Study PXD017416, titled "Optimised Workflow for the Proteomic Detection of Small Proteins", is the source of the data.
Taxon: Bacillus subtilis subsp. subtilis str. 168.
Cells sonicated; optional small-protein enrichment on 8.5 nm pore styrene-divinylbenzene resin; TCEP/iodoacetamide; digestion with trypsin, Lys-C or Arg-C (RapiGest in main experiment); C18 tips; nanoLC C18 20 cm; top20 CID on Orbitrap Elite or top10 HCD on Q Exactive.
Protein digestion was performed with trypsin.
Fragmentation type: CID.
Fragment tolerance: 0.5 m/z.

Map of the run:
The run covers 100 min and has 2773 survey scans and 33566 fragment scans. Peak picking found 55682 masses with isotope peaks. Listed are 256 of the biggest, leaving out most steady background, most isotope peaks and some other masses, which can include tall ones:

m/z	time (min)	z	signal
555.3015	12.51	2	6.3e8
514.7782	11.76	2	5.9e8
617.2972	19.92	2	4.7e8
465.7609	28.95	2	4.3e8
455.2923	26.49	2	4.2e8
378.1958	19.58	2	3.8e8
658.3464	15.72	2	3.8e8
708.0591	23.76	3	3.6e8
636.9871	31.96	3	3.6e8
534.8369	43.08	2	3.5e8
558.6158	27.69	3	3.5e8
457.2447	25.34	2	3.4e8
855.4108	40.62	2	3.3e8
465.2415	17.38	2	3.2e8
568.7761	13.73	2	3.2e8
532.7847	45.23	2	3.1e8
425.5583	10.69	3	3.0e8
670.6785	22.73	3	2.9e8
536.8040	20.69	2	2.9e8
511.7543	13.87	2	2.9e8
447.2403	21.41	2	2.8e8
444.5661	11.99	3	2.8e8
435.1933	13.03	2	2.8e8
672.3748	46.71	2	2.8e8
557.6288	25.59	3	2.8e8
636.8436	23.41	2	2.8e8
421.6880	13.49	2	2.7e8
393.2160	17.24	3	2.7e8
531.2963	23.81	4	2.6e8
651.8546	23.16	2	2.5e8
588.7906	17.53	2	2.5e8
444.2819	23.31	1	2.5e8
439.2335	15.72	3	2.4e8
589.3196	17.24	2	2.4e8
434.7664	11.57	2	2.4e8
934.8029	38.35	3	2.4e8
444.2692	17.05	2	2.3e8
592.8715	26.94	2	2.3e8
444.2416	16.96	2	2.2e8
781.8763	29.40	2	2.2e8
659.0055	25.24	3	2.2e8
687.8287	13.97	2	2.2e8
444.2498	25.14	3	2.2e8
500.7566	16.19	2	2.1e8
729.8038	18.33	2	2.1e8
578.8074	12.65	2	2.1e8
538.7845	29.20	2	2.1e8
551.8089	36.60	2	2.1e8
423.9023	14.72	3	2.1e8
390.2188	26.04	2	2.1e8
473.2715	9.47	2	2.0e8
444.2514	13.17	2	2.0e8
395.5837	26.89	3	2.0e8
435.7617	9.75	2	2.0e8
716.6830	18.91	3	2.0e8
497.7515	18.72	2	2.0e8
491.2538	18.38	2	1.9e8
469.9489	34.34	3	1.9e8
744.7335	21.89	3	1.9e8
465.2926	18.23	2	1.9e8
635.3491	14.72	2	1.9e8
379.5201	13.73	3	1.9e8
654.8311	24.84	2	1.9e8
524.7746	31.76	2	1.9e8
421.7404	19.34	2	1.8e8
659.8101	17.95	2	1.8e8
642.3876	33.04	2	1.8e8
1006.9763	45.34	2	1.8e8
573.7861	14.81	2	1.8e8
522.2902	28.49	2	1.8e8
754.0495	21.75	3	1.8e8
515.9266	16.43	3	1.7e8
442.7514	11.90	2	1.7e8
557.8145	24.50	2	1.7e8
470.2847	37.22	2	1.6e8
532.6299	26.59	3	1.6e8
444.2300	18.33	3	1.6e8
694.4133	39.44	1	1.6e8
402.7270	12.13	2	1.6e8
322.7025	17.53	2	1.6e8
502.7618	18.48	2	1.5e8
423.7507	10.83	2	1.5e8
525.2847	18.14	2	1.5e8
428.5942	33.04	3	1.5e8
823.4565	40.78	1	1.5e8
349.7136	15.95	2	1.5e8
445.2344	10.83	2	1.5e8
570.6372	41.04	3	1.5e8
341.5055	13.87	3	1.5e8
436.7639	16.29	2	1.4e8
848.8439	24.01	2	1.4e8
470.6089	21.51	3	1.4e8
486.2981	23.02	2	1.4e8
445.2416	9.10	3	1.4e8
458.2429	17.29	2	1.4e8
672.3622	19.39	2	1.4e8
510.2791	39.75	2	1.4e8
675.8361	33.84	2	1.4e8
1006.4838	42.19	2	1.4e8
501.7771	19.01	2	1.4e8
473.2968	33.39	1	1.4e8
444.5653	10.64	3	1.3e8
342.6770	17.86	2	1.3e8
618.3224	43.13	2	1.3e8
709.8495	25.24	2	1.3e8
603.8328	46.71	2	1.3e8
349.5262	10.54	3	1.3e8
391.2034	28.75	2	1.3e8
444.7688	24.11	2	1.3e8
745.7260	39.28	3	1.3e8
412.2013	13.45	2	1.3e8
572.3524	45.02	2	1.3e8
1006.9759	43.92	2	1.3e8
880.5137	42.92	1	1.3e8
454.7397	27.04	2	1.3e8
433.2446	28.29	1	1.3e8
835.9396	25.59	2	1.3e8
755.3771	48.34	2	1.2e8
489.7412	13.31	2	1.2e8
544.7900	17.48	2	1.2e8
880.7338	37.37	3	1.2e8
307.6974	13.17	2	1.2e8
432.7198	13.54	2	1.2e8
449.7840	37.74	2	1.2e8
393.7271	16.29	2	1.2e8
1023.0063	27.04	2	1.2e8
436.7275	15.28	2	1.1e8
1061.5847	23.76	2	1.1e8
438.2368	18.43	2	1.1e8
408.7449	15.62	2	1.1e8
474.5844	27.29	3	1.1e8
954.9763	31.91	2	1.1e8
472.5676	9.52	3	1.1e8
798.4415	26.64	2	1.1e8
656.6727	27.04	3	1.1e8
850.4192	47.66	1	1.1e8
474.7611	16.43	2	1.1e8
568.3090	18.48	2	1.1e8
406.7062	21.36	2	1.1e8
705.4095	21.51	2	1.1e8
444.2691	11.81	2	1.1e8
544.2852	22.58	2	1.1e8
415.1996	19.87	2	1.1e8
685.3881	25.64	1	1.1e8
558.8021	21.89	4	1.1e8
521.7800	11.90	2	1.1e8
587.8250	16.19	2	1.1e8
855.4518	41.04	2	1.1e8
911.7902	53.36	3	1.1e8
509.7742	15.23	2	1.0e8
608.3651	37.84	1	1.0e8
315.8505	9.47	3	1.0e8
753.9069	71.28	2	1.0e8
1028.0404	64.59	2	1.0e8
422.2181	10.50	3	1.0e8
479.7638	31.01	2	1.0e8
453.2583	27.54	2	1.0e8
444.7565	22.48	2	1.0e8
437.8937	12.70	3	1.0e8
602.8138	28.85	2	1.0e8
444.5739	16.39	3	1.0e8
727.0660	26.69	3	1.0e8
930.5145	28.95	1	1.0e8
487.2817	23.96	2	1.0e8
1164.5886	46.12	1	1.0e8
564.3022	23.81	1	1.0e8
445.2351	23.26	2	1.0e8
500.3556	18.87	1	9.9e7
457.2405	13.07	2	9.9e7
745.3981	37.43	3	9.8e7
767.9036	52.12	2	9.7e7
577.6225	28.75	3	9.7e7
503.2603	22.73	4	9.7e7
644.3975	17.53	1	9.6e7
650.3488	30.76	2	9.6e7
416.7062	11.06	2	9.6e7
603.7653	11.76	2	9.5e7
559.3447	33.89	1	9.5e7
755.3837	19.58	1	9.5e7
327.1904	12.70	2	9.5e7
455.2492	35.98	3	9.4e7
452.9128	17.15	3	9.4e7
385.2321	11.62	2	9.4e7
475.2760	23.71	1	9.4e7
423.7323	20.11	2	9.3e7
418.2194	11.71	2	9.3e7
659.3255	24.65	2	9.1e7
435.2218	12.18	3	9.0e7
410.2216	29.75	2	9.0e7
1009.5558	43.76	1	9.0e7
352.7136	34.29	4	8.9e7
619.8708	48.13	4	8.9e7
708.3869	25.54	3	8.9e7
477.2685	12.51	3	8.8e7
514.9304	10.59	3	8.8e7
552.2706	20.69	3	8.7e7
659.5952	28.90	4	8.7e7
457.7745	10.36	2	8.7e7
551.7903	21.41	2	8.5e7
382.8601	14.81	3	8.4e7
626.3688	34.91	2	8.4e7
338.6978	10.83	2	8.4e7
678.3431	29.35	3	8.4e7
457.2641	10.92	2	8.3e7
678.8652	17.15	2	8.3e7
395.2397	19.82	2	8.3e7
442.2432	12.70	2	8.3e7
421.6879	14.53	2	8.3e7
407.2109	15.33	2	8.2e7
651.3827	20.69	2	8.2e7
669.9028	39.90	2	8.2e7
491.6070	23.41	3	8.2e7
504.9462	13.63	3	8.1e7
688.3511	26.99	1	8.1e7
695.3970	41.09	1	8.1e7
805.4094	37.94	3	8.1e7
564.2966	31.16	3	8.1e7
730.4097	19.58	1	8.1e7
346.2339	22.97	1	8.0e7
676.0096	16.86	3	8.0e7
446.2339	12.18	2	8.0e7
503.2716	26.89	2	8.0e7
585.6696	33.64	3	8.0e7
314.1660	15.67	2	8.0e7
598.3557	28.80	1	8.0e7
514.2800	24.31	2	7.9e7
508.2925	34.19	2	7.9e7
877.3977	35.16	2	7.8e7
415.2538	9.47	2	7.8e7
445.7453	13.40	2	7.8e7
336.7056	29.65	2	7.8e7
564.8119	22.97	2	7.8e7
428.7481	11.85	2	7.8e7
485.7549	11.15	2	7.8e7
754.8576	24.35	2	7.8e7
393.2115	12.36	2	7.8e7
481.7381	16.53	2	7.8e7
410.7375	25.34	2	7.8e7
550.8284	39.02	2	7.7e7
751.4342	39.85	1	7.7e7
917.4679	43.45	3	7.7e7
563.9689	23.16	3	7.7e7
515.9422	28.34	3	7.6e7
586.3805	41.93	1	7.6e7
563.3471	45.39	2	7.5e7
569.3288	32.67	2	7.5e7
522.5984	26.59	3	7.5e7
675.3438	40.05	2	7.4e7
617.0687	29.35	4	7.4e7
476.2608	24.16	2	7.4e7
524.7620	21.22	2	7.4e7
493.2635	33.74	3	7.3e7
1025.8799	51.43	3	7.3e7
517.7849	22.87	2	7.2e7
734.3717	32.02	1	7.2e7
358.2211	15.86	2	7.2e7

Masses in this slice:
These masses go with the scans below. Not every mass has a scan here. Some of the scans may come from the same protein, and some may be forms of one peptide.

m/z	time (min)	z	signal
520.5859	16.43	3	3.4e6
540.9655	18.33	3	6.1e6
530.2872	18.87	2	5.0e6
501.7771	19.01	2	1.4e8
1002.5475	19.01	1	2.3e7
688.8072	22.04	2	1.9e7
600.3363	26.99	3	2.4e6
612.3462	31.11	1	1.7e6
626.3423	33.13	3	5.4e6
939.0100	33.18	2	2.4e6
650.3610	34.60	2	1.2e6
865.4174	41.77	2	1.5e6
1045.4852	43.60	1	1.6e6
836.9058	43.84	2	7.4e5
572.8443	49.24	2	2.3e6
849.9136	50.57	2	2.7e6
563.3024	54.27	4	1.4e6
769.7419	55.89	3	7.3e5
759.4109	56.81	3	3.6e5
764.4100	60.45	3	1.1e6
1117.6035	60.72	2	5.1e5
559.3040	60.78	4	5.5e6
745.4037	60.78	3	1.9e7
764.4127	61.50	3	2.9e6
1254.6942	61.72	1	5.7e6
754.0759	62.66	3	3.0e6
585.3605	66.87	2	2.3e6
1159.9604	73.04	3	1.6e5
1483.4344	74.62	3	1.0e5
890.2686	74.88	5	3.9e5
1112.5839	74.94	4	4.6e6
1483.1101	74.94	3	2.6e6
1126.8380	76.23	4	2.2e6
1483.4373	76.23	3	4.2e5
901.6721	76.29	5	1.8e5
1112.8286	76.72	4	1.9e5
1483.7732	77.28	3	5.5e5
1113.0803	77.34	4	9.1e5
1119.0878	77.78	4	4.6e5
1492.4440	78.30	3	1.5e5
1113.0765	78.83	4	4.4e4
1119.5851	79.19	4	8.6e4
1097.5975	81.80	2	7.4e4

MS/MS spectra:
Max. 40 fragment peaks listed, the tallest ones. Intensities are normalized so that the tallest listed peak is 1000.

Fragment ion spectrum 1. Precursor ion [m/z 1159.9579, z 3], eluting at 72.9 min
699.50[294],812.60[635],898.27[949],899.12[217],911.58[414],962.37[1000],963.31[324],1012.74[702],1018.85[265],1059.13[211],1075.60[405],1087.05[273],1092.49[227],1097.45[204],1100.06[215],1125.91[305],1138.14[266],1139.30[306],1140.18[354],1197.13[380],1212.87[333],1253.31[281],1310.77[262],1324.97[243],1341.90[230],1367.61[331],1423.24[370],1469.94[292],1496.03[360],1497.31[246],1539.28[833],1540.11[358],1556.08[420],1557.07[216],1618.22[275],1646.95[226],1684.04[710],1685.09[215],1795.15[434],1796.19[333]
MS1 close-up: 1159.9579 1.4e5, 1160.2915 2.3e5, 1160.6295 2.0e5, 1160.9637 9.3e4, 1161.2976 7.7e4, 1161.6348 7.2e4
Ranked matches:
#1 SVSQSQQDLIDQLLKPEVQESLTVLVDQLPK (99%)
Source protein: Uncharacterized protein YjlC (yjlC, O34633)
Labelled peaks:
* 962.37 = y17^2+
* 898.27 = y16^2+
* 1539.28 = y27^2+
* 1684.04 = b15
* 1012.74 = y9
* 812.60 = y7
* 1795.15 = y16
* 911.58 = y8
* 1075.60 = y19^2+
* 1197.13 = y21^2+
* 1796.19 = y16 iso1
* 1212.87 = y11
* 1367.61 = y24^2+
* 1139.30 = y20^2+
* 1125.91 = y10
* 699.50 = y6
* 1469.94 = y13
* 1253.31 = y22^2+
* 1618.22 = b29^2+
* 1018.85 = y18^2+
* 1497.31 = b27^2+
* 1324.97 = b24-H2O^2+
* 1341.90 = y12
* 1685.09 = b15 iso1

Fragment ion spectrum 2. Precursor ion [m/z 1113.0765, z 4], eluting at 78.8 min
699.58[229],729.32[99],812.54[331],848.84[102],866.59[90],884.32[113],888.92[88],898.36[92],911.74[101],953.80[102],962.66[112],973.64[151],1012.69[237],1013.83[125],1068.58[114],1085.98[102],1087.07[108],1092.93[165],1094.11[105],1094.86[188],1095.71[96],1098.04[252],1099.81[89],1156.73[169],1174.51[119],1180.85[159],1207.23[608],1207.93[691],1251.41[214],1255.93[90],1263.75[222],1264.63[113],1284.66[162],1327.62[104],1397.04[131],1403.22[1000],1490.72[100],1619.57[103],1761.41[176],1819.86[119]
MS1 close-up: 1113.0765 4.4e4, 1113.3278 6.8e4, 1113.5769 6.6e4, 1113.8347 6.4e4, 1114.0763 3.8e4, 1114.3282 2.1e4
Ranked matches: unassigned

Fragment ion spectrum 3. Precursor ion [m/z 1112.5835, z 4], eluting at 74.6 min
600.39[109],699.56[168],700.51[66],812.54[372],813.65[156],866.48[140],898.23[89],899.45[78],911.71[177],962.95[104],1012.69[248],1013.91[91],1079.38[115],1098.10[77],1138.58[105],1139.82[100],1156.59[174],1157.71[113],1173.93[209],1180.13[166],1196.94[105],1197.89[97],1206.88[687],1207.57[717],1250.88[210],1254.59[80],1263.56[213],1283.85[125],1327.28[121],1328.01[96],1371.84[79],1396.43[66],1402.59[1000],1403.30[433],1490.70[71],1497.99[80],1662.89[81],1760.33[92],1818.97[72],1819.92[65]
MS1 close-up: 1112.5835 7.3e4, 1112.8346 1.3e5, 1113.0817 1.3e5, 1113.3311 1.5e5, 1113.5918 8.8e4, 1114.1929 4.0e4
Against scan 1, this peptide measures about 969.45 Da heavier. The peaks in common include scan 1's y6, y7, y8, y9, y16^2+ and y21^2+.
Ranked matches:
#1 PETIDQTNASVSQSQQDLIDQLLKPEVQESLTVLVDQLPK (90%)
Source protein: Uncharacterized protein YjlC (yjlC, O34633)
Labelled peaks:
* 1206.88 = b22^2+
* 812.54 = y7
* 1012.69 = y9
* 1263.56 = b23^2+
* 911.71 = y8
* 1156.59 = b11
* 699.56 = y6
* 813.65 = y7 iso1
* 1327.28 = b24^2+
* 1157.71 = b11 iso1
* 600.39 = y5
* 1138.58 = b11-H2O
* 1196.94 = y21^2+
* 898.23 = y16^2+
* 1371.84 = b13
* 899.45 = b8
* 1098.10 = y29^3+
* 700.51 = y6 iso1

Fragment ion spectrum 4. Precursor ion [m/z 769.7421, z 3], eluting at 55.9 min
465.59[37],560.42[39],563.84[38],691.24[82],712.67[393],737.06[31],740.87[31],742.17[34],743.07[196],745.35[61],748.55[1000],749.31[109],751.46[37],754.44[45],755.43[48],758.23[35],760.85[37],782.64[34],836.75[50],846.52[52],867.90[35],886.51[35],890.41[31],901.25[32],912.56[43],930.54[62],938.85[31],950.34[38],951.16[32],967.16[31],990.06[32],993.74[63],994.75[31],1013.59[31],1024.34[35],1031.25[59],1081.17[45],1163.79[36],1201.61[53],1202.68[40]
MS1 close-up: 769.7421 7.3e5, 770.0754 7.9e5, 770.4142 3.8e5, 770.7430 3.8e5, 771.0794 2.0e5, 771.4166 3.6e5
Ranked matches:
#1 (cam)-DRAEASNETIGLFGLLRM(ox)LK (35%)
#2 D(cam)RAEASNETIGLFGLLRM(ox)LK (20%)
#3 DRAE(cam)ASNETIGLFGLLRM(ox)LK (10%)
#4 DRAEASNE(cam)TIGLFGLLRM(ox)LK (5%)
#5 something else (30%)
Source protein: Uncharacterized protein YjlC (yjlC, O34633), if the peptide is right
Labelled peaks, taking the likeliest candidate:
* 712.67 = y19^3+
* 993.74 = y8
* 930.54 = b8
* 1201.61 = b11
* 846.52 = y7
* 1081.17 = b19^2+
* 1202.68 = b11 iso1
* 1163.79 = y10
* 990.06 = y18^2+
* 994.75 = y8 iso1
* 1013.59 = b9-H2O

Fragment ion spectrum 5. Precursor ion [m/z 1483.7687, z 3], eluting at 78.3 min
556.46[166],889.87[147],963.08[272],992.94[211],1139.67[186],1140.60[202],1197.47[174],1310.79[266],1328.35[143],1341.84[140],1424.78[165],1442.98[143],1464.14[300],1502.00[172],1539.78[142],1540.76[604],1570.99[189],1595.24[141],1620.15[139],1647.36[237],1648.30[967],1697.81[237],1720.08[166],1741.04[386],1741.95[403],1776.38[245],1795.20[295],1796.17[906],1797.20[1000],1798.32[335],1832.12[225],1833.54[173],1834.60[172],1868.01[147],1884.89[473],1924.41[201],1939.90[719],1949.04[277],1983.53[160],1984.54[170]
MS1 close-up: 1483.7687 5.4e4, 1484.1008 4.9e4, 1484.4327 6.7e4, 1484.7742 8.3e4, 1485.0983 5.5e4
Ranked matches:
#1 PETIDQTNASVSQSQQDLIDQLLKPEVQ(deam)ESLTVLVDQLPK isolated at M+1 (15%)
#2 PETIDQTNASVSQSQQDLIDQLLKPEVQ(deam)ESLTVLVDQ(deam)LPK (10%)
#3 PETIDQTNASVSQSQQDLIDQ(deam)LLKPEVQ(deam)ESLTVLVDQLPK (5%)
#4 something else (70%)
Source protein: Uncharacterized protein YjlC (yjlC, O34633), if the peptide is right
Labelled peaks, taking the likeliest candidate:
* 1797.20 = y16 iso1
* 1796.17 = y16
* 1647.36 = y29^2+
* 1697.81 = b16-NH3
* 1139.67 = y20^2+
* 1197.47 = y21^2+ or b22-H2O^2+
* 556.46 = b5
* 1539.78 = y27^2+
* 1341.84 = y12

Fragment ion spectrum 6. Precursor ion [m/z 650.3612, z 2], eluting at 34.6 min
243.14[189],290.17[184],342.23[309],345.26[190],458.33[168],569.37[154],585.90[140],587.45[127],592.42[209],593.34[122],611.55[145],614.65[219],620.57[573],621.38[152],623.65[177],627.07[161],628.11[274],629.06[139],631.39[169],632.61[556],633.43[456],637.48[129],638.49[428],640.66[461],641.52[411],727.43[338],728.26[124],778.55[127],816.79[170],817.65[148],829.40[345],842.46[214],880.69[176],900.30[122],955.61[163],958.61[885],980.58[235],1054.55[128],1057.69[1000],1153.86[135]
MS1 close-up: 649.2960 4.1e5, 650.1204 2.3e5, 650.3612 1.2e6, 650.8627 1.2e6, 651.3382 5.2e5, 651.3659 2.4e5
Ranked matches:
#1 NQVEEELIVVK (99%)
Source protein: ATP synthase subunit delta (atpH, P37811)
Labelled peaks:
* 1057.69 = y9
* 958.61 = y8
* 829.40 = y7
* 342.23 = b3
* 842.46 = b7
* 345.26 = y3
* 243.14 = b2
* 458.33 = y4
* 955.61 = b8
* 1054.55 = b9

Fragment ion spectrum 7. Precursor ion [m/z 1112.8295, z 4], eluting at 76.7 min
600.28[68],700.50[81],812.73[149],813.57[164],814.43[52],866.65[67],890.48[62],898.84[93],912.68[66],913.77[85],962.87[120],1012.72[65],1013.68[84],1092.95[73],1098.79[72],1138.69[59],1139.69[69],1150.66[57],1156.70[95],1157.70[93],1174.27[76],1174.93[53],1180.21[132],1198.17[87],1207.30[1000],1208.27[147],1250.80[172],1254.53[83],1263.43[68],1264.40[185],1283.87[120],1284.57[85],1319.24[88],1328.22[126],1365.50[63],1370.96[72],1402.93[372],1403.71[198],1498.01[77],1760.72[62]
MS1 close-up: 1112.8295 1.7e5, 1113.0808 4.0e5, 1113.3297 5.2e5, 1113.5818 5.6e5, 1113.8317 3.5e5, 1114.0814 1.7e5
Ranked matches:
#1 PETIDQTNASVSQSQQDLIDQLLKPEVQESLTVLVDQ(deam)LPK (30%)
#2 PETIDQTNASVSQSQQDLIDQLLKPEVQ(deam)ESLTVLVDQLPK (5%)
#3 something else (65%)
Source protein: Uncharacterized protein YjlC (yjlC, O34633), if the peptide is right
Labelled peaks, taking the likeliest candidate:
* 813.57 = y7
* 962.87 = y17^2+
* 1156.70 = b11
* 898.84 = y16^2+
* 1013.68 = y9
* 700.50 = y6
* 1263.43 = b23^2+
* 912.68 = y8
* 1138.69 = b11-H2O
* 814.43 = y7 iso1

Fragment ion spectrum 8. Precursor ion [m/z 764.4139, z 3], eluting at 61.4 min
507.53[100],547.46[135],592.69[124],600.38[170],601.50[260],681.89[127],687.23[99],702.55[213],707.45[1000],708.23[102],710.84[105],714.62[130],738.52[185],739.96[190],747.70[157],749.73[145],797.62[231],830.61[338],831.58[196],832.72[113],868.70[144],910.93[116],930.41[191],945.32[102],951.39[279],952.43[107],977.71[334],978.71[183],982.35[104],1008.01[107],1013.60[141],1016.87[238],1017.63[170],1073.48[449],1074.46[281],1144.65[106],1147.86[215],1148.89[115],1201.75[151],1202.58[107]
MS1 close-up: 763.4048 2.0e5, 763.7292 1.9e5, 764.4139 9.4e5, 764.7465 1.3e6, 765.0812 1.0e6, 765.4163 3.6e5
Ranked matches:
#1 (cam)-DRAEASNETIGLFGLLRMLK (35%)
#2 D(cam)RAEASNETIGLFGLLRMLK (15%)
#3 DRAE(cam)ASNETIGLFGLLRMLK (10%)
#4 DRAEASNE(cam)TIGLFGLLRMLK (10%)
#5 something else (30%)
Source protein: Uncharacterized protein YjlC (yjlC, O34633), if the peptide is right
Labelled peaks, taking the likeliest candidate:
* 707.45 = y19^3+
* 1073.48 = b19^2+
* 830.61 = y7
* 977.71 = y8
* 951.39 = b17^2+
* 601.50 = b11^2+
* 1016.87 = b18^2+
* 1147.86 = y10
* 831.58 = y7 iso1
* 930.41 = b8
* 978.71 = y8 iso1
* 600.38 = b5
* 1201.75 = b11
* 1013.60 = b9-H2O
* 547.46 = y4
* 1148.89 = y10 iso1
* 1202.58 = b11 iso1
* 1144.65 = b10
* 982.35 = y18^2+

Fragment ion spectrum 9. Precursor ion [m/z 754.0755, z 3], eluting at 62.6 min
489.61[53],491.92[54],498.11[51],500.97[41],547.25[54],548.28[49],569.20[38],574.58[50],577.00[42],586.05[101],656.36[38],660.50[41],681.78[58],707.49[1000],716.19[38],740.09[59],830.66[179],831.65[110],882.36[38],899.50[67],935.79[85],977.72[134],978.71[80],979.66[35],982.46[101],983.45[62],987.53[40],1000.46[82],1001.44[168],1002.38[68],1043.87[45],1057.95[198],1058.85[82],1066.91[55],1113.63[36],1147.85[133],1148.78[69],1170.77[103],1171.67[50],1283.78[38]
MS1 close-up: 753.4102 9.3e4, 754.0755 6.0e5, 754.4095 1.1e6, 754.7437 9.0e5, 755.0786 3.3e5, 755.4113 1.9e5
Ranked matches:
#1 (+26)-DRAEASNETIGLFGLLRMLK (70%)
#2 something else (30%)
Source protein: Uncharacterized protein YjlC (yjlC, O34633), if the peptide is right
Labelled peaks:
* 1057.95 = b19^2+
* 830.66 = y7
* 1001.44 = b18^2+
* 977.72 = y8
* 1147.85 = y10
* 831.65 = y7 iso1
* 1170.77 = b11
* 586.05 = b11^2+
* 982.46 = y18^2+ or b9-H2O
* 935.79 = b17^2+
* 1000.46 = b9
* 978.71 = y8 iso1
* 1148.78 = y10 iso1
* 899.50 = b8
* 681.78 = y12^2+
* 547.25 = y4
* 489.61 = y8^2+
* 1171.67 = b11 iso1
* 574.58 = y10^2+
* 577.00 = b11-H2O^2+
* 500.97 = b9^2+
* 660.50 = y5
* 656.36 = b6
* 1283.78 = b12
* 716.19 = b13^2+
* 569.20 = b5
* 1113.63 = b10

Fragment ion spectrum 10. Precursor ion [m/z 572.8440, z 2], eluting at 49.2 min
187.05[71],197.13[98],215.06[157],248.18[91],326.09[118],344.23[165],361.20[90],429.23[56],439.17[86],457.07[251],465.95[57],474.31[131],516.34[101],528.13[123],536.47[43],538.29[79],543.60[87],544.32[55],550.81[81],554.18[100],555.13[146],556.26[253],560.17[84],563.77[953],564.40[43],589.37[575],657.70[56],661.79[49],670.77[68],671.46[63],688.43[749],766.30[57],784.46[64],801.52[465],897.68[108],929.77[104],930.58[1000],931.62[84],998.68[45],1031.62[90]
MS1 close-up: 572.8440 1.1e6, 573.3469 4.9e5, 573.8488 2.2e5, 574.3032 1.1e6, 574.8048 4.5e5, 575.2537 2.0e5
Ranked matches:
#1 LTELVN(deam)ILTK (99%)
Source protein: Uncharacterized protein YjlC (yjlC, O34633)
Labelled peaks:
* 930.58 = y8
* 563.77 = p-H2O^2+
* 688.43 = y6
* 589.37 = y5
* 801.52 = y7
* 556.26 = b5
* 344.23 = b3
* 215.06 = b2
* 474.31 = y4
* 326.09 = b3-H2O
* 897.68 = b8
* 516.34 = y9^2+
* 197.13 = b2-H2O
* 248.18 = y2
* 1031.62 = y9
* 361.20 = y3
* 439.17 = b4-H2O
* 931.62 = y8 iso1
* 538.29 = b5-H2O
* 187.05 = a2
* 465.95 = y8^2+
* 429.23 = a4
* 998.68 = b9

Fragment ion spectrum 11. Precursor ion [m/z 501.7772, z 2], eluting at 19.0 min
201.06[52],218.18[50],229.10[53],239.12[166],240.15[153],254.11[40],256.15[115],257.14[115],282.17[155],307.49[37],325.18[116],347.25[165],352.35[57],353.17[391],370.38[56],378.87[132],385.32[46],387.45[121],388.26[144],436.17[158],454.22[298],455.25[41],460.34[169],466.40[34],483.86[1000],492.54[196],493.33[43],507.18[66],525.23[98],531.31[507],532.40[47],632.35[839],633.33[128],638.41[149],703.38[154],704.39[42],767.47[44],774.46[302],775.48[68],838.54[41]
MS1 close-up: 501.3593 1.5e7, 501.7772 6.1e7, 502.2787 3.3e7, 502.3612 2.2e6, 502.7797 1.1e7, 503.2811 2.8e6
Ranked matches:
#1 EVAATAIEAK (99%)
Source protein: Uncharacterized protein YjlC (yjlC, O34633)
Labelled peaks:
* 632.35 = y6
* 531.31 = y5
* 353.17 = b4-H2O
* 774.46 = y8
* 454.22 = b5-H2O
* 460.34 = y4
* 347.25 = y3
* 282.17 = b3-H2O
* 703.38 = y7
* 638.41 = b7-H2O
* 378.87 = y8-H2O^2+
* 633.33 = y6 iso1
* 525.23 = b6-H2O
* 775.48 = y8 iso1
* 352.35 = y7^2+
* 229.10 = b2
* 218.18 = y2
* 532.40 = y5 iso1
* 767.47 = b8-H2O
* 704.39 = y7 iso1
* 838.54 = b9-H2O

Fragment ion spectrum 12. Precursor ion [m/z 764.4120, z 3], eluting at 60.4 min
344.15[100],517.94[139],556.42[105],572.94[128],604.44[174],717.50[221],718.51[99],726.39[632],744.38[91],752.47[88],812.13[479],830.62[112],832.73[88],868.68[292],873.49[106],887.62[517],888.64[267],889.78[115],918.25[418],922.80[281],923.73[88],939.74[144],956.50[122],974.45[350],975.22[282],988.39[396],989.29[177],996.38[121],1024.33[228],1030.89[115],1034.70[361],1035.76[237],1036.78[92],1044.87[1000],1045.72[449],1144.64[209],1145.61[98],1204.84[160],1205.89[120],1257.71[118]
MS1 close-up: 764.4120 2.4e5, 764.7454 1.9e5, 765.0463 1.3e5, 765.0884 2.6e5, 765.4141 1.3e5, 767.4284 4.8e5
Ranked matches: unassigned

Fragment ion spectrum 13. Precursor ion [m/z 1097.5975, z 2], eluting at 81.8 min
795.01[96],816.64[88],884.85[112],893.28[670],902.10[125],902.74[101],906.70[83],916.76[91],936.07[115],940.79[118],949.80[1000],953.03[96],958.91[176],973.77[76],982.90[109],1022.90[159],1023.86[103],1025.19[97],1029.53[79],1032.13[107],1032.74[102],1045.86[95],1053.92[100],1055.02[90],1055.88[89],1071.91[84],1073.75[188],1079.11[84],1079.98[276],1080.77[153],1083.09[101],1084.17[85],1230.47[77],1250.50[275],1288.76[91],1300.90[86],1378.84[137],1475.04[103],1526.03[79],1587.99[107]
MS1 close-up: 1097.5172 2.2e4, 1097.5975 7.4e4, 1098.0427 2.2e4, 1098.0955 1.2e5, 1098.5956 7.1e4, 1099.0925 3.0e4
Ranked matches:
#1 ELIQNAFGSLSQSVLNTIFL (85%)
#2 something else (15%)
Source protein: ATP synthase subunit delta (atpH, P37811)
Labelled peaks:
* 1073.75 = b10
* 1378.84 = y13
* 1587.99 = b15
* 1475.04 = b14
* 1288.76 = b12
* 816.64 = b7
* 906.70 = y8
* 1526.03 = y14

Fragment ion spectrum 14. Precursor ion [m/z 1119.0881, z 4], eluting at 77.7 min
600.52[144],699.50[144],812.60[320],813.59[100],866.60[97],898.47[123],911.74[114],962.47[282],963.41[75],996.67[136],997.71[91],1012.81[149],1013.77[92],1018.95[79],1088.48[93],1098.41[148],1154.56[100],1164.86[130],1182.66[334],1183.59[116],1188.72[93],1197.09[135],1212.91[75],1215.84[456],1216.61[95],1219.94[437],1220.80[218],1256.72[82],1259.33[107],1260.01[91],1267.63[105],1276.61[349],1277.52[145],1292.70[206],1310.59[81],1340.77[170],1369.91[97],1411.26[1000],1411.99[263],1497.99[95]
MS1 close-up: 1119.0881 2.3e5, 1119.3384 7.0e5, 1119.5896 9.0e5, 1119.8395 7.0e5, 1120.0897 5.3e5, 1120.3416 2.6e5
Ranked matches: not identified

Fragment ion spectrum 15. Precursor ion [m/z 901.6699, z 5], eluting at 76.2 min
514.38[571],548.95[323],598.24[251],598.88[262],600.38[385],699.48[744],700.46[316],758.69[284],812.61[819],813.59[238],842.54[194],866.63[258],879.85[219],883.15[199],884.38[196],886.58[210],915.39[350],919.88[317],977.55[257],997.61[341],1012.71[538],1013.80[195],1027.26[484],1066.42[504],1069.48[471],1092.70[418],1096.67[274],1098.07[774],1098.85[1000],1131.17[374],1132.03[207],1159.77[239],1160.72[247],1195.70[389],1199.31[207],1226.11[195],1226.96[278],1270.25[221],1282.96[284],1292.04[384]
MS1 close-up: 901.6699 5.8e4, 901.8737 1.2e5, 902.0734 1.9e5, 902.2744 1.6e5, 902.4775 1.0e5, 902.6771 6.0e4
Ranked matches: unidentified

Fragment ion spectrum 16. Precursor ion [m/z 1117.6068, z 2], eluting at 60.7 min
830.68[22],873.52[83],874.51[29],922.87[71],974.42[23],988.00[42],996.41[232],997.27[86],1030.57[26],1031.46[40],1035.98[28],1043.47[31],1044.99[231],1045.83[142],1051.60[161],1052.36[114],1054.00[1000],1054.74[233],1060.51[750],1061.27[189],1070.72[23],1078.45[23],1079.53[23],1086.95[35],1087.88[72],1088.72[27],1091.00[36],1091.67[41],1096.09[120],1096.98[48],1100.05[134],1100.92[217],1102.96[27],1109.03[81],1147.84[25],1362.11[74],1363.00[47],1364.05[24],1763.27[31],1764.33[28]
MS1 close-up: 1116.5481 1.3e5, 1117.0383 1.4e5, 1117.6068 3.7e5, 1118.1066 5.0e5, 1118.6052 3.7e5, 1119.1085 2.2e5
Ranked matches:
#1 DRAEASNETIGLFGLLRMLK (99%)
Source protein: Uncharacterized protein YjlC (yjlC, O34633)
Labelled peaks:
* 1060.51 = y19^2+
* 1044.99 = b19^2+
* 873.52 = b8
* 1109.03 = p-H2O^2+
* 1362.11 = y12
* 1087.88 = b10
* 1363.00 = y12 iso1
* 1091.00 = y9
* 1763.27 = y16
* 874.51 = b8 iso1
* 1764.33 = y16 iso1
* 1088.72 = b10 iso1
* 1147.84 = y10
* 1070.72 = b10-NH3
* 830.68 = y7

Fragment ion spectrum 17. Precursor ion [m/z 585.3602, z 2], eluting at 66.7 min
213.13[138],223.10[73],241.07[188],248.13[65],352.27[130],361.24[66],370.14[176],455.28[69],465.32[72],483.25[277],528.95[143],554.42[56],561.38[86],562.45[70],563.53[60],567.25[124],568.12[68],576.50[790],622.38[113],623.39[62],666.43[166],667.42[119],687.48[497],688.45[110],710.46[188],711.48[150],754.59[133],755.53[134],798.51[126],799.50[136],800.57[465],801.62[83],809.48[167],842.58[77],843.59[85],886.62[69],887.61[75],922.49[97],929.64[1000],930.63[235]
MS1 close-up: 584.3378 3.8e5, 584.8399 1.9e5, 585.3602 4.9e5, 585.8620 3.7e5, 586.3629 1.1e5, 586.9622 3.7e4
Compared with scan 10, the neutral mass is about 25.03 Da heavier. Shared peaks include scan 10's y2 and y3. Shifted by that mass: that scan's b8 to 922.49.
Ranked matches:
#1 (+26)-LTELVNILTK (70%)
#2 something else (30%)
Source protein: Uncharacterized protein YjlC (yjlC, O34633), if the peptide is right
Labelled peaks:
* 929.64 = y8
* 576.50 = p-H2O^2+
* 687.48 = y6
* 800.57 = y7
* 483.25 = b4
* 930.63 = y8 iso1
* 241.07 = b2
* 370.14 = b3
* 809.48 = b7
* 213.13 = a2
* 352.27 = b3-H2O
* 688.45 = y6 iso1
* 922.49 = b8
* 801.62 = y7 iso1
* 223.10 = b2-H2O
* 455.28 = a4
* 361.24 = y3
* 248.13 = y2
* 554.42 = a5

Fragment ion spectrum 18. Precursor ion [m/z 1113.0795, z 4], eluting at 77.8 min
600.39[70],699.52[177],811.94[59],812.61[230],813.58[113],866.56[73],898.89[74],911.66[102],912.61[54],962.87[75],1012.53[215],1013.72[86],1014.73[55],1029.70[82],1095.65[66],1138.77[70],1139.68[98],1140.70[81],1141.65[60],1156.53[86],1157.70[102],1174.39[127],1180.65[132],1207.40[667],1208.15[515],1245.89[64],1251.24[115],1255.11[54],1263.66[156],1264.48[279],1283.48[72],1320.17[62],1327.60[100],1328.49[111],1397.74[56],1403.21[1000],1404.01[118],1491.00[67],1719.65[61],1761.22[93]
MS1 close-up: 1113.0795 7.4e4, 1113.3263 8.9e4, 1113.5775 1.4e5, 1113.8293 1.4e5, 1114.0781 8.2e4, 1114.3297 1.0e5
Ranked matches:
#1 PETIDQTNASVSQSQQDLIDQ(deam)LLKPEVQESLTVLVDQLPK isolated at M+1 (40%)
#2 PETIDQTNASVSQSQQDLIDQLLKPEVQ(deam)ESLTVLVDQLPK isolated at M+1 (10%)
#3 something else (50%)
Source protein: Uncharacterized protein YjlC (yjlC, O34633), if the peptide is right
Labelled peaks, taking the likeliest candidate:
* 1207.40 = b22^2+
* 812.61 = y7
* 1012.53 = y9
* 699.52 = y6
* 1263.66 = b23^2+
* 813.58 = y7 iso1
* 911.66 = y8
* 1327.60 = b24^2+
* 1139.68 = y20^2+ or b11-NH3
* 1156.53 = b11
* 1013.72 = y9 iso1
* 600.39 = y5
* 912.61 = y8 iso1

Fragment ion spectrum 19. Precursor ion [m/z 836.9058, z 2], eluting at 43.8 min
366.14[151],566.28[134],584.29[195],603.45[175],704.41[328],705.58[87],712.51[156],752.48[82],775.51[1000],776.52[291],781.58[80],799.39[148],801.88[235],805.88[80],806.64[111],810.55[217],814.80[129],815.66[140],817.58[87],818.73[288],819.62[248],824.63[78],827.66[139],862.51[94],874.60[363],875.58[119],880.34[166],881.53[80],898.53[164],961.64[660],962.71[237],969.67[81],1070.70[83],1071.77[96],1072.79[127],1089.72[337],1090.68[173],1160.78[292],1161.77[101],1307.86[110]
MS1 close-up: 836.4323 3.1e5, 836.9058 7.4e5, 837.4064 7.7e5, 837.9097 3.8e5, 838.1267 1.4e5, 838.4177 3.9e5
Ranked matches:
#1 SYDFAQSVATDEVLK (99%)
Source protein: Uncharacterized protein YjlC (yjlC, O34633)
Labelled peaks:
* 775.51 = y7
* 961.64 = y9
* 874.60 = y8
* 1089.72 = y10
* 704.41 = y6
* 1160.78 = y11
* 776.52 = y7 iso1
* 962.71 = y9 iso1
* 584.29 = b5
* 603.45 = y5
* 1090.68 = y10 iso1
* 898.53 = b8
* 366.14 = b3
* 799.39 = b7
* 566.28 = b5-H2O
* 875.58 = y8 iso1
* 1307.86 = y12
* 1161.77 = y11 iso1
* 1071.77 = y10-H2O
* 705.58 = y6 iso1
* 1070.70 = b10
* 969.67 = b9

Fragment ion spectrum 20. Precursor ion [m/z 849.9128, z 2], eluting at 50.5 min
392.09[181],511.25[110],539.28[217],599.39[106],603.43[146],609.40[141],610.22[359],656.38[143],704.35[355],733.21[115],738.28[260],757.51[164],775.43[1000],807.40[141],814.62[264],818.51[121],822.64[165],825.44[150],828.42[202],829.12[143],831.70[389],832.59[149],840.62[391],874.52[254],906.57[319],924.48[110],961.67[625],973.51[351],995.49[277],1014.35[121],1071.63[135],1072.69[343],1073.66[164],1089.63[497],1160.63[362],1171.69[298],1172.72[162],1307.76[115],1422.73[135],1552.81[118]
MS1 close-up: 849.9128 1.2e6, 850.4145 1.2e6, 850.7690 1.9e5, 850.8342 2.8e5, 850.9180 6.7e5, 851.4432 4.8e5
Relative to scan 19, the neutral mass is about 26.01 Da heavier. Recurring here: scan 19's y5, y6, y7, y8, y9, y10, y11 and y12. Moved by the same mass: scan 19's b3 to 392.09, b5 to 610.22, b7 to 825.44, b8 to 924.48, b9 to 995.49.
Ranked matches:
#1 (+26)-SYDFAQSVATDEVLK (85%)
#2 something else (15%)
Source protein: Uncharacterized protein YjlC (yjlC, O34633)
Labelled peaks:
* 775.43 = y7
* 961.67 = y9
* 1089.63 = y10
* 840.62 = p-H2O^2+
* 1160.63 = y11
* 610.22 = b5
* 704.35 = y6
* 906.57 = b8-H2O
* 995.49 = b9
* 738.28 = b6
* 874.52 = y8
* 539.28 = b4
* 392.09 = b3
* 757.51 = y7-H2O
* 825.44 = b7
* 603.43 = y5
* 807.40 = b7-H2O
* 1422.73 = y13
* 1071.63 = y10-H2O
* 1552.81 = b14
* 1307.76 = y12
* 511.25 = a4
* 924.48 = b8

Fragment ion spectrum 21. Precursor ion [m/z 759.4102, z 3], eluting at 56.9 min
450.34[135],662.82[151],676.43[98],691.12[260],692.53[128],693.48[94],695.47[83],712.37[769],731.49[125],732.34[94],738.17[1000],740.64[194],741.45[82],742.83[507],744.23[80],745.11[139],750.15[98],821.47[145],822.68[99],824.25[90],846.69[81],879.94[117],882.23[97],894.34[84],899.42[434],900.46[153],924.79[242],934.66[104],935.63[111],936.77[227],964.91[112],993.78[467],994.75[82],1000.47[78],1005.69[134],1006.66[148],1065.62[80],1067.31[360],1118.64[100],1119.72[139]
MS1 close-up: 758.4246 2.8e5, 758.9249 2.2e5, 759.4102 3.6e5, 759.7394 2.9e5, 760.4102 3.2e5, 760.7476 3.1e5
Ranked matches: unassigned

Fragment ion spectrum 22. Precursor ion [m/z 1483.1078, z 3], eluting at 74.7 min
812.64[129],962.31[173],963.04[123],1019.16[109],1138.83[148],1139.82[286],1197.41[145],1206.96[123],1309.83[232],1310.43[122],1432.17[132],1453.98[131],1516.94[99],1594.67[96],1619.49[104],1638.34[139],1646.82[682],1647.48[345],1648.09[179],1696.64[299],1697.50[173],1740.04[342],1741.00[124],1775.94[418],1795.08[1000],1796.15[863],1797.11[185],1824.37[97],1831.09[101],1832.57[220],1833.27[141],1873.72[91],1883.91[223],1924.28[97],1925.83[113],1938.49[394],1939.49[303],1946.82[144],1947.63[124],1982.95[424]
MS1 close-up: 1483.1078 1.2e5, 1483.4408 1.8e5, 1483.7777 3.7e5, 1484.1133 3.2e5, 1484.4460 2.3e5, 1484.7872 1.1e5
Compared with scan 1, the neutral mass is about 969.45 Da heavier. Shared peaks include scan 1's y7, y16 and y17^2+.
Ranked matches:
#1 PETIDQTNASVSQSQQDLIDQLLKPEVQESLTVLVDQLPK (60%)
#2 something else (40%)
Source protein: Uncharacterized protein YjlC (yjlC, O34633), if the peptide is right
Labelled peaks:
* 1795.08 = y16
* 1796.15 = y16 iso1
* 1646.82 = y29^2+
* 1309.83 = y23^2+
* 962.31 = y17^2+
* 1946.82 = y35^2+
* 812.64 = y7
* 1206.96 = b22^2+
* 1925.83 = b18-NH3
* 1873.72 = y34-H2O^2+

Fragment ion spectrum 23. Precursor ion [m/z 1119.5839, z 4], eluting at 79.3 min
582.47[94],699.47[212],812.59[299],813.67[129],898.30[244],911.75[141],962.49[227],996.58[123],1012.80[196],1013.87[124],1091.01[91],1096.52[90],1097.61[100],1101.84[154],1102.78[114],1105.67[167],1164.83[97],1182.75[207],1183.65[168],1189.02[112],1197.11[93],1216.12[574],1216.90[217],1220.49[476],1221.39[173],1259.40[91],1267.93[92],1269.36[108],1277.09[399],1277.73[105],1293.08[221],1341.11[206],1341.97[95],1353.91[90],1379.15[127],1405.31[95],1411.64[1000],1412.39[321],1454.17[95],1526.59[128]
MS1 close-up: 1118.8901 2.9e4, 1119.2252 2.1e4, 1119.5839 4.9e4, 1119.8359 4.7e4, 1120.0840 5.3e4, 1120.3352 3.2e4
Ranked matches: no confident match

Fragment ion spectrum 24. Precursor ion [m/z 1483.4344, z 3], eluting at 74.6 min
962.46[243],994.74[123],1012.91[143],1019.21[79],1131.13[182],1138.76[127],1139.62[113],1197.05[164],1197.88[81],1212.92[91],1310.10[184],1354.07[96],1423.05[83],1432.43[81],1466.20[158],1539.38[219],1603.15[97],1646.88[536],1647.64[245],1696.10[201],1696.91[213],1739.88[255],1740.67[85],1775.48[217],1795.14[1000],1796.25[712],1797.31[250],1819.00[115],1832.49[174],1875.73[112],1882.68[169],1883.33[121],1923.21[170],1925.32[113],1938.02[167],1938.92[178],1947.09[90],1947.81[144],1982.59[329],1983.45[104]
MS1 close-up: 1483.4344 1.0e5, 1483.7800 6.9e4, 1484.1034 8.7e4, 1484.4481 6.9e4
Relative to scan 1, this peptide measures about 970.43 Da heavier. Shared peaks include that scan's y11, y17^2+, y18^2+, y21^2+ and y27^2+. Moved by the same mass, divided by the ion's charge: that scan's b27^2+ to 1982.59 (b36^2+ here).
Ranked matches:
#1 PETIDQTNASVSQSQQDLIDQLLKPEVQ(deam)ESLTVLVDQLPK (50%)
#2 PETIDQTNASVSQSQQDLIDQ(deam)LLKPEVQESLTVLVDQLPK (30%)
#3 something else (20%)
Source protein: Uncharacterized protein YjlC (yjlC, O34633), if the peptide is right
Labelled peaks, taking the likeliest candidate:
* 1646.88 = y29^2+
* 1982.59 = b36^2+
* 1739.88 = y31^2+
* 962.46 = y17^2+
* 1539.38 = y27^2+
* 1775.48 = y32^2+
* 1310.10 = y23^2+
* 1832.49 = y33^2+
* 1938.02 = y35-H2O^2+
* 1197.05 = y21^2+
* 1883.33 = y34^2+
* 1819.00 = b33^2+
* 1925.32 = b35^2+
* 1875.73 = b34^2+
* 1212.92 = y11
* 1947.09 = y35^2+
* 1019.21 = y18^2+

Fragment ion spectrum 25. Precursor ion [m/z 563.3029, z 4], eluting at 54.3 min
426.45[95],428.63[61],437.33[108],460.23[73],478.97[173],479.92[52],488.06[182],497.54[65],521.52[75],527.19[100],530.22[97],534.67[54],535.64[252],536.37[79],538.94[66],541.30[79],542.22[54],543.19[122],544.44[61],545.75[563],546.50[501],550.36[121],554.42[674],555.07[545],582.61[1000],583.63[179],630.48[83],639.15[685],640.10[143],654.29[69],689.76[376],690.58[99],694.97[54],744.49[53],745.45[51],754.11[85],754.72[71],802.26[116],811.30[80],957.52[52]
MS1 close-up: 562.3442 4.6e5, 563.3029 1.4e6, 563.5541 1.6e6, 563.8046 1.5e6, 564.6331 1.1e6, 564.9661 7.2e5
Ranked matches:
#1 DRAEASNETIGLFGLLRM(ox)LK (90%)
Source protein: Uncharacterized protein YjlC (yjlC, O34633)
Labelled peaks:
* 582.61 = y10^2+
* 639.15 = y11^2+
* 689.76 = y12^2+
* 488.06 = b9^2+
* 543.19 = b5
* 437.33 = b8^2+
* 426.45 = y11^3+
* 754.11 = y13^2+
* 630.48 = b6 or y11-NH3^2+
* 811.30 = y14^2+
* 544.44 = b10^2+
* 744.49 = b7

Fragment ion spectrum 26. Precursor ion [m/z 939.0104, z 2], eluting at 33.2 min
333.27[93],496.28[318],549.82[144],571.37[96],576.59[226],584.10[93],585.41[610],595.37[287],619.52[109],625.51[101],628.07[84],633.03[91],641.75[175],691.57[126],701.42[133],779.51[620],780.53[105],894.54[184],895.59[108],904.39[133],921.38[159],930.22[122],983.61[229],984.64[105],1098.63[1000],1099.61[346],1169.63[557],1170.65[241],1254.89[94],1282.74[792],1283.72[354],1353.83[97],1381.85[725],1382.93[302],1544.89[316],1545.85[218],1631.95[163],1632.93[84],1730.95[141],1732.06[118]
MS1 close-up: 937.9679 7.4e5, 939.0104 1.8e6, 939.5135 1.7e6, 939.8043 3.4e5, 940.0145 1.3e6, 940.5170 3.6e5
Ranked matches:
#1 LANVARQTEDAIVYSVK (99%)
Source protein: ATP synthase subunit delta (atpH, P37811)
Labelled peaks:
* 1098.63 = b10
* 1282.74 = b12
* 1381.85 = b13
* 779.51 = y7
* 585.41 = b11^2+
* 1169.63 = b11
* 1283.72 = b12 iso1
* 1099.61 = b10 iso1
* 496.28 = y4
* 1544.89 = b14
* 1382.93 = b13 iso1
* 595.37 = y5
* 1170.65 = b11 iso1
* 983.61 = b9
* 1545.85 = b14 iso1
* 894.54 = y8
* 1631.95 = b15
* 549.82 = b10^2+
* 1730.95 = b16
* 691.57 = b13^2+ or y6-NH3
* 930.22 = p-H2O^2+
* 1732.06 = b16 iso1
* 895.59 = y8 iso1
* 984.64 = b9 iso1
* 780.53 = y7 iso1
* 625.51 = b6
* 1353.83 = a13
* 333.27 = y3
* 1632.93 = b15 iso1

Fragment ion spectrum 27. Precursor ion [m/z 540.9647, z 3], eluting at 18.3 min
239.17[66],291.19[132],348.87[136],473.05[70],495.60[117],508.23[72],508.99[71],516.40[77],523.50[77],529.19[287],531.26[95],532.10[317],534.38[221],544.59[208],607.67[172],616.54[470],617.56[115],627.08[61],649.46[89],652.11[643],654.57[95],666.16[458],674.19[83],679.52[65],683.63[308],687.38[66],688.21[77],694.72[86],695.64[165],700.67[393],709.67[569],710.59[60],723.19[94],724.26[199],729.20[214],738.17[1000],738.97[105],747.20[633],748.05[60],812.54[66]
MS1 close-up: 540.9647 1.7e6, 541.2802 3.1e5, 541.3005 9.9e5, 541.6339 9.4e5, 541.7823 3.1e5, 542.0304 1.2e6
Ranked matches:
#1 VRIGNRIYDGSVSGK (99%)
Source protein: ATP synthase subunit delta (atpH, P37811)
Labelled peaks:
* 738.17 = b14^2+
* 709.67 = b13^2+
* 616.54 = b11^2+
* 666.16 = b12^2+
* 700.67 = b13-H2O^2+
* 683.63 = y13^2+
* 534.38 = y6
* 729.20 = b14-H2O^2+
* 544.59 = b9^2+
* 607.67 = b11-H2O^2+
* 348.87 = b6^2+
* 291.19 = y3
* 649.46 = y7
* 523.50 = b5-NH3
* 516.40 = y6-H2O
* 508.23 = y14^3+
* 812.54 = y8
* 679.52 = b6-NH3
* 627.08 = y12^2+

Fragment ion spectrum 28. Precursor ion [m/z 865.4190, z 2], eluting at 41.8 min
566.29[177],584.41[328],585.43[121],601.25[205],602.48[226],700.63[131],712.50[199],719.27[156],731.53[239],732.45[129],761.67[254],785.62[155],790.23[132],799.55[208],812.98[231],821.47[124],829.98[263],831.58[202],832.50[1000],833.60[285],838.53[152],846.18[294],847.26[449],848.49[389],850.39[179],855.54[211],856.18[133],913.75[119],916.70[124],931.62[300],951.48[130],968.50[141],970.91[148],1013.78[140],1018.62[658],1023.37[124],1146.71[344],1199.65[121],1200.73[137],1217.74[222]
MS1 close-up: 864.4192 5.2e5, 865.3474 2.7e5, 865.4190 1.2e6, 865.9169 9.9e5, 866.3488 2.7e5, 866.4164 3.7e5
Ranked matches:
#1 SYDFAQSVATDE(cam)VLK (40%)
#2 SYDFAQSVATD(cam)EVLK (30%)
#3 something else (30%)
Source protein: Uncharacterized protein YjlC (yjlC, O34633), if the peptide is right
Labelled peaks, taking the likeliest candidate:
* 832.50 = y7
* 1018.62 = y9
* 1146.71 = y10
* 584.41 = b5
* 931.62 = y8
* 833.60 = y7 iso1
* 1217.74 = y11
* 799.55 = b7
* 712.50 = b6
* 566.29 = b5-H2O
* 1200.73 = y11-NH3
* 951.48 = b9-H2O
* 585.43 = b5 iso1

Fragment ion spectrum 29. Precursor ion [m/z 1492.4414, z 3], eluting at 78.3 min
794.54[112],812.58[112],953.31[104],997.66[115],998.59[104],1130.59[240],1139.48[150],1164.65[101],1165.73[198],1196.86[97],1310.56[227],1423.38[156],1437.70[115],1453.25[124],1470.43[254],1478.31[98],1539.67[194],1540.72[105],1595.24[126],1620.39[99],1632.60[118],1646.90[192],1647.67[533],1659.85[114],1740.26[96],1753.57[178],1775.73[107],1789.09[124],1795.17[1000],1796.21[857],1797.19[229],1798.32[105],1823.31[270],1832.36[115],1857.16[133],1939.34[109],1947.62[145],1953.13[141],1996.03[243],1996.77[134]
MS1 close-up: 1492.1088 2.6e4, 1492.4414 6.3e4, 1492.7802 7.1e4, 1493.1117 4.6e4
Ranked matches:
#1 PETIDQTNASVSQSQQDLIDQLLK(fo)PEVQESLTVLVDQLPK (10%)
#2 PETIDQTNAS(fo)VSQSQQDLIDQLLKPEVQESLTVLVDQLPK (5%)
#3 PETIDQTNASVS(fo)QSQQDLIDQLLKPEVQESLTVLVDQLPK (5%)
#4 PETIDQTNASVSQS(fo)QQDLIDQLLKPEVQESLTVLVDQLPK (5%)
#5 something else (75%)
Source protein: Uncharacterized protein YjlC (yjlC, O34633), if the peptide is right
Labelled peaks, taking the likeliest candidate:
* 1795.17 = y16
* 1796.21 = y16 iso1
* 1996.03 = b36^2+
* 1753.57 = y31^2+
* 1139.48 = b11-NH3
* 1789.09 = y32^2+
* 1632.60 = b29^2+
* 1832.36 = b33^2+
* 794.54 = y7-H2O
* 812.58 = y7

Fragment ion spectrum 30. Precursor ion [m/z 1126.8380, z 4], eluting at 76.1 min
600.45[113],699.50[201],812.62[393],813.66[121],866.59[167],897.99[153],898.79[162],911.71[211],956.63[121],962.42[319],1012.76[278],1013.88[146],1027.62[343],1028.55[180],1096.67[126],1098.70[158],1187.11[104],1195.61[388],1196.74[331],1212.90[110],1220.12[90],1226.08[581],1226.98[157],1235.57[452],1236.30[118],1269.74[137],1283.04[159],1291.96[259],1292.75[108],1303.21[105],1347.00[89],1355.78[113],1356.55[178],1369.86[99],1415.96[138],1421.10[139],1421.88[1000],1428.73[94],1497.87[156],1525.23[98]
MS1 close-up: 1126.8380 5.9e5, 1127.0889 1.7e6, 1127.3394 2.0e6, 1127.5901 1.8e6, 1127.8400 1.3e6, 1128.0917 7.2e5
Ranked matches:
#1 (cam)-PETIDQTNASVSQSQQDLIDQLLKPEVQESLTVLVDQLPK (10%)
#2 PE(cam)TIDQTNASVSQSQQDLIDQLLKPEVQESLTVLVDQLPK (10%)
#3 PETID(cam)QTNASVSQSQQDLIDQLLKPEVQESLTVLVDQLPK (5%)
#4 something else (75%)
Source protein: Uncharacterized protein YjlC (yjlC, O34633), if the peptide is right
Labelled peaks, taking the likeliest candidate:
* 1226.08 = b22-H2O^2+
* 1235.57 = b22^2+
* 812.62 = y7
* 1195.61 = b11-H2O
* 1027.62 = b9
* 1196.74 = b11-H2O iso1
* 962.42 = y17^2+
* 1012.76 = y9
* 1291.96 = b23^2+
* 911.71 = y8
* 699.50 = y6
* 1028.55 = b9 iso1
* 1497.87 = b14-H2O
* 1013.88 = y9 iso1
* 1096.67 = b10-H2O
* 956.63 = b8
* 813.66 = y7 iso1
* 600.45 = y5
* 1355.78 = b24^2+
* 1212.90 = y11
* 1428.73 = b13
* 1347.00 = b24-H2O^2+

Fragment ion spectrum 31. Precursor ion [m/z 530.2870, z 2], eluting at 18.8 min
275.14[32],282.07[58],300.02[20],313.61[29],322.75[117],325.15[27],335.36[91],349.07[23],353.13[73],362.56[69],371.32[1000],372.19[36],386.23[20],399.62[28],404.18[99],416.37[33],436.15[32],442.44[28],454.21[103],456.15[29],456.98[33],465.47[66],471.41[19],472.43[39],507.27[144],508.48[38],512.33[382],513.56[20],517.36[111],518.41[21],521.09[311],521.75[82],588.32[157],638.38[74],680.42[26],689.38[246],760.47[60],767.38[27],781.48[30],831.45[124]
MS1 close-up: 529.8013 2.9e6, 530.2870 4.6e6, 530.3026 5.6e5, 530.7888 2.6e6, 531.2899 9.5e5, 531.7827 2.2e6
Ranked matches:
#1 EVAATAIE(cam)AK (30%)
#2 EVAATAIEAK(cam) (20%)
#3 something else (50%)
Source protein: Uncharacterized protein YjlC (yjlC, O34633), if the peptide is right
Labelled peaks, taking the likeliest candidate:
* 371.32 = b4
* 521.09 = p-H2O^2+
* 689.38 = y6
* 588.32 = y5
* 831.45 = y8
* 517.36 = y4
* 454.21 = b5-H2O
* 404.18 = y3
* 638.38 = b7-H2O
* 353.13 = b4-H2O
* 760.47 = y7
* 282.07 = b3-H2O
* 372.19 = b4 iso1
* 416.37 = y8^2+
* 518.41 = y4 iso1
* 386.23 = y3-H2O

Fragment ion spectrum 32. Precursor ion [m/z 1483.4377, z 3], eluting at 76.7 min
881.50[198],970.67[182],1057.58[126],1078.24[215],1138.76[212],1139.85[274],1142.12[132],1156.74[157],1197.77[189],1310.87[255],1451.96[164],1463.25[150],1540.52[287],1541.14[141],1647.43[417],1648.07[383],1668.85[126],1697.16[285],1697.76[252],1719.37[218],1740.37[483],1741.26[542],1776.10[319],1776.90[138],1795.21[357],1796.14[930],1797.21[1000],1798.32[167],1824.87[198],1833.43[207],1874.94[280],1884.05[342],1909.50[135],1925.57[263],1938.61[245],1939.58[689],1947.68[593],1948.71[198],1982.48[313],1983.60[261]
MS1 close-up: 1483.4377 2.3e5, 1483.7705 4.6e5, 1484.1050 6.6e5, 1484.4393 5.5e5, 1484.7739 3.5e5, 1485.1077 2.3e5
Ranked matches:
#1 PETIDQTNASVSQSQQDLIDQLLKPEVQESLTVLVDQLPK isolated at M+1 (15%)
#2 PETIDQTNASVSQSQQDLIDQLLKPEVQESLTVLVDQ(deam)LPK (10%)
#3 PETIDQTNASVSQSQQDLIDQ(deam)LLKPEVQESLTVLVDQLPK (5%)
#4 PETIDQTNASVSQSQQDLIDQLLKPEVQ(deam)ESLTVLVDQLPK (5%)
#5 something else (65%)
Source protein: Uncharacterized protein YjlC (yjlC, O34633), if the peptide is right
Labelled peaks, taking the likeliest candidate:
* 1795.21 = y16
* 1982.48 = b36^2+
* 1874.94 = b34^2+
* 1697.76 = y15 or b16-NH3
* 881.50 = b8-H2O
* 1197.77 = b22-H2O^2+
* 970.67 = b9
* 1156.74 = b11
* 1057.58 = b10

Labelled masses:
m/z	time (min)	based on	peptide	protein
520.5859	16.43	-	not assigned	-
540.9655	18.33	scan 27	VRIGNRIYDGSVSGK	atpH
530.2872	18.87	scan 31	EVAATAIE(cam)AK (only a guess)	yjlC, if the peptide is right
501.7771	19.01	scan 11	EVAATAIEAK	yjlC
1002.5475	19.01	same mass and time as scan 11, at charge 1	EVAATAIEAK	yjlC
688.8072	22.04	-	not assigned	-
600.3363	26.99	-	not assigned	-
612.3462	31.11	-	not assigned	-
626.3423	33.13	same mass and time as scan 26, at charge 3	LANVARQTEDAIVYSVK	atpH
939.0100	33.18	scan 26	LANVARQTEDAIVYSVK	atpH
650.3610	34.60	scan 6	NQVEEELIVVK	atpH
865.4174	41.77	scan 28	SYDFAQSVATDE(cam)VLK (only a guess)	yjlC, if the peptide is right
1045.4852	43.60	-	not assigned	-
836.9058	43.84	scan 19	SYDFAQSVATDEVLK	yjlC
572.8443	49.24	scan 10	LTELVN(deam)ILTK	yjlC
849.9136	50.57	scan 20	(+26)-SYDFAQSVATDEVLK	yjlC
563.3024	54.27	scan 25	DRAEASNETIGLFGLLRM(ox)LK	yjlC
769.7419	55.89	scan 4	(cam)-DRAEASNETIGLFGLLRM(ox)LK (only a guess)	yjlC, if the peptide is right
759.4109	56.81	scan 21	not assigned	-
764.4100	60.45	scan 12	not assigned	-
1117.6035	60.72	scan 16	DRAEASNETIGLFGLLRMLK	yjlC
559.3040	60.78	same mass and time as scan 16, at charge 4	DRAEASNETIGLFGLLRMLK	yjlC
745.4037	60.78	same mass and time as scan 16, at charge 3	DRAEASNETIGLFGLLRMLK	yjlC
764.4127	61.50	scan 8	(cam)-DRAEASNETIGLFGLLRMLK (only a guess)	yjlC, if the peptide is right
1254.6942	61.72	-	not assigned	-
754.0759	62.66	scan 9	(+26)-DRAEASNETIGLFGLLRMLK (uncertain)	yjlC, if the peptide is right
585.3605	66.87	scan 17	(+26)-LTELVNILTK (uncertain)	yjlC, if the peptide is right
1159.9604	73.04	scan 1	SVSQSQQDLIDQLLKPEVQESLTVLVDQLPK	yjlC
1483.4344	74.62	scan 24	PETIDQTNASVSQSQQDLIDQLLKPEVQ(deam)ESLTVLVDQLPK (uncertain)	yjlC, if the peptide is right
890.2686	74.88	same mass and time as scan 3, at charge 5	PETIDQTNASVSQSQQDLIDQLLKPEVQESLTVLVDQLPK	yjlC
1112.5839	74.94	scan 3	PETIDQTNASVSQSQQDLIDQLLKPEVQESLTVLVDQLPK	yjlC
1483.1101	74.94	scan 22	PETIDQTNASVSQSQQDLIDQLLKPEVQESLTVLVDQLPK (uncertain)	yjlC, if the peptide is right
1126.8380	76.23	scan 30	(cam)-PETIDQTNASVSQSQQDLIDQLLKPEVQESLTVLVDQLPK (only a guess)	yjlC, if the peptide is right
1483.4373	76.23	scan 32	PETIDQTNASVSQSQQDLIDQLLKPEVQESLTVLVDQLPK isolated at M+1 (only a guess)	yjlC, if the peptide is right
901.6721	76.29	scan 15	not assigned	-
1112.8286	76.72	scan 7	PETIDQTNASVSQSQQDLIDQLLKPEVQESLTVLVDQ(deam)LPK (only a guess)	yjlC, if the peptide is right
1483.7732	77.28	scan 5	PETIDQTNASVSQSQQDLIDQLLKPEVQ(deam)ESLTVLVDQLPK isolated at M+1 (only a guess)	yjlC, if the peptide is right
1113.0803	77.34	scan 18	PETIDQTNASVSQSQQDLIDQ(deam)LLKPEVQESLTVLVDQLPK isolated at M+1 (only a guess)	yjlC, if the peptide is right
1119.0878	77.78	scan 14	not assigned	-
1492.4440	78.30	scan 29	PETIDQTNASVSQSQQDLIDQLLK(fo)PEVQESLTVLVDQLPK (only a guess)	yjlC, if the peptide is right
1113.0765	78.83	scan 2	not assigned	-
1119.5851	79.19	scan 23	not assigned	-
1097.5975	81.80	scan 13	ELIQNAFGSLSQSVLNTIFL	atpH

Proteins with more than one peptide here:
- Scans 1, 3, 10, 11, 16, 19, 20 and 25: 6 peptides of Uncharacterized protein YjlC (yjlC, O34633). These scans cover residues 2-66 and 86-115 of its 140 residues. Scans 4, 5, 7, 8, 9, 17, 18, 22, 24, 28, 29, 30, 31 and 32 may belong here too.
- Scans 6, 13, 26 and 27: 4 peptides of ATP synthase subunit delta (atpH, P37811). These scans cover residues 25-35, 60-79, 99-115 and 154-168 of its 181 residues.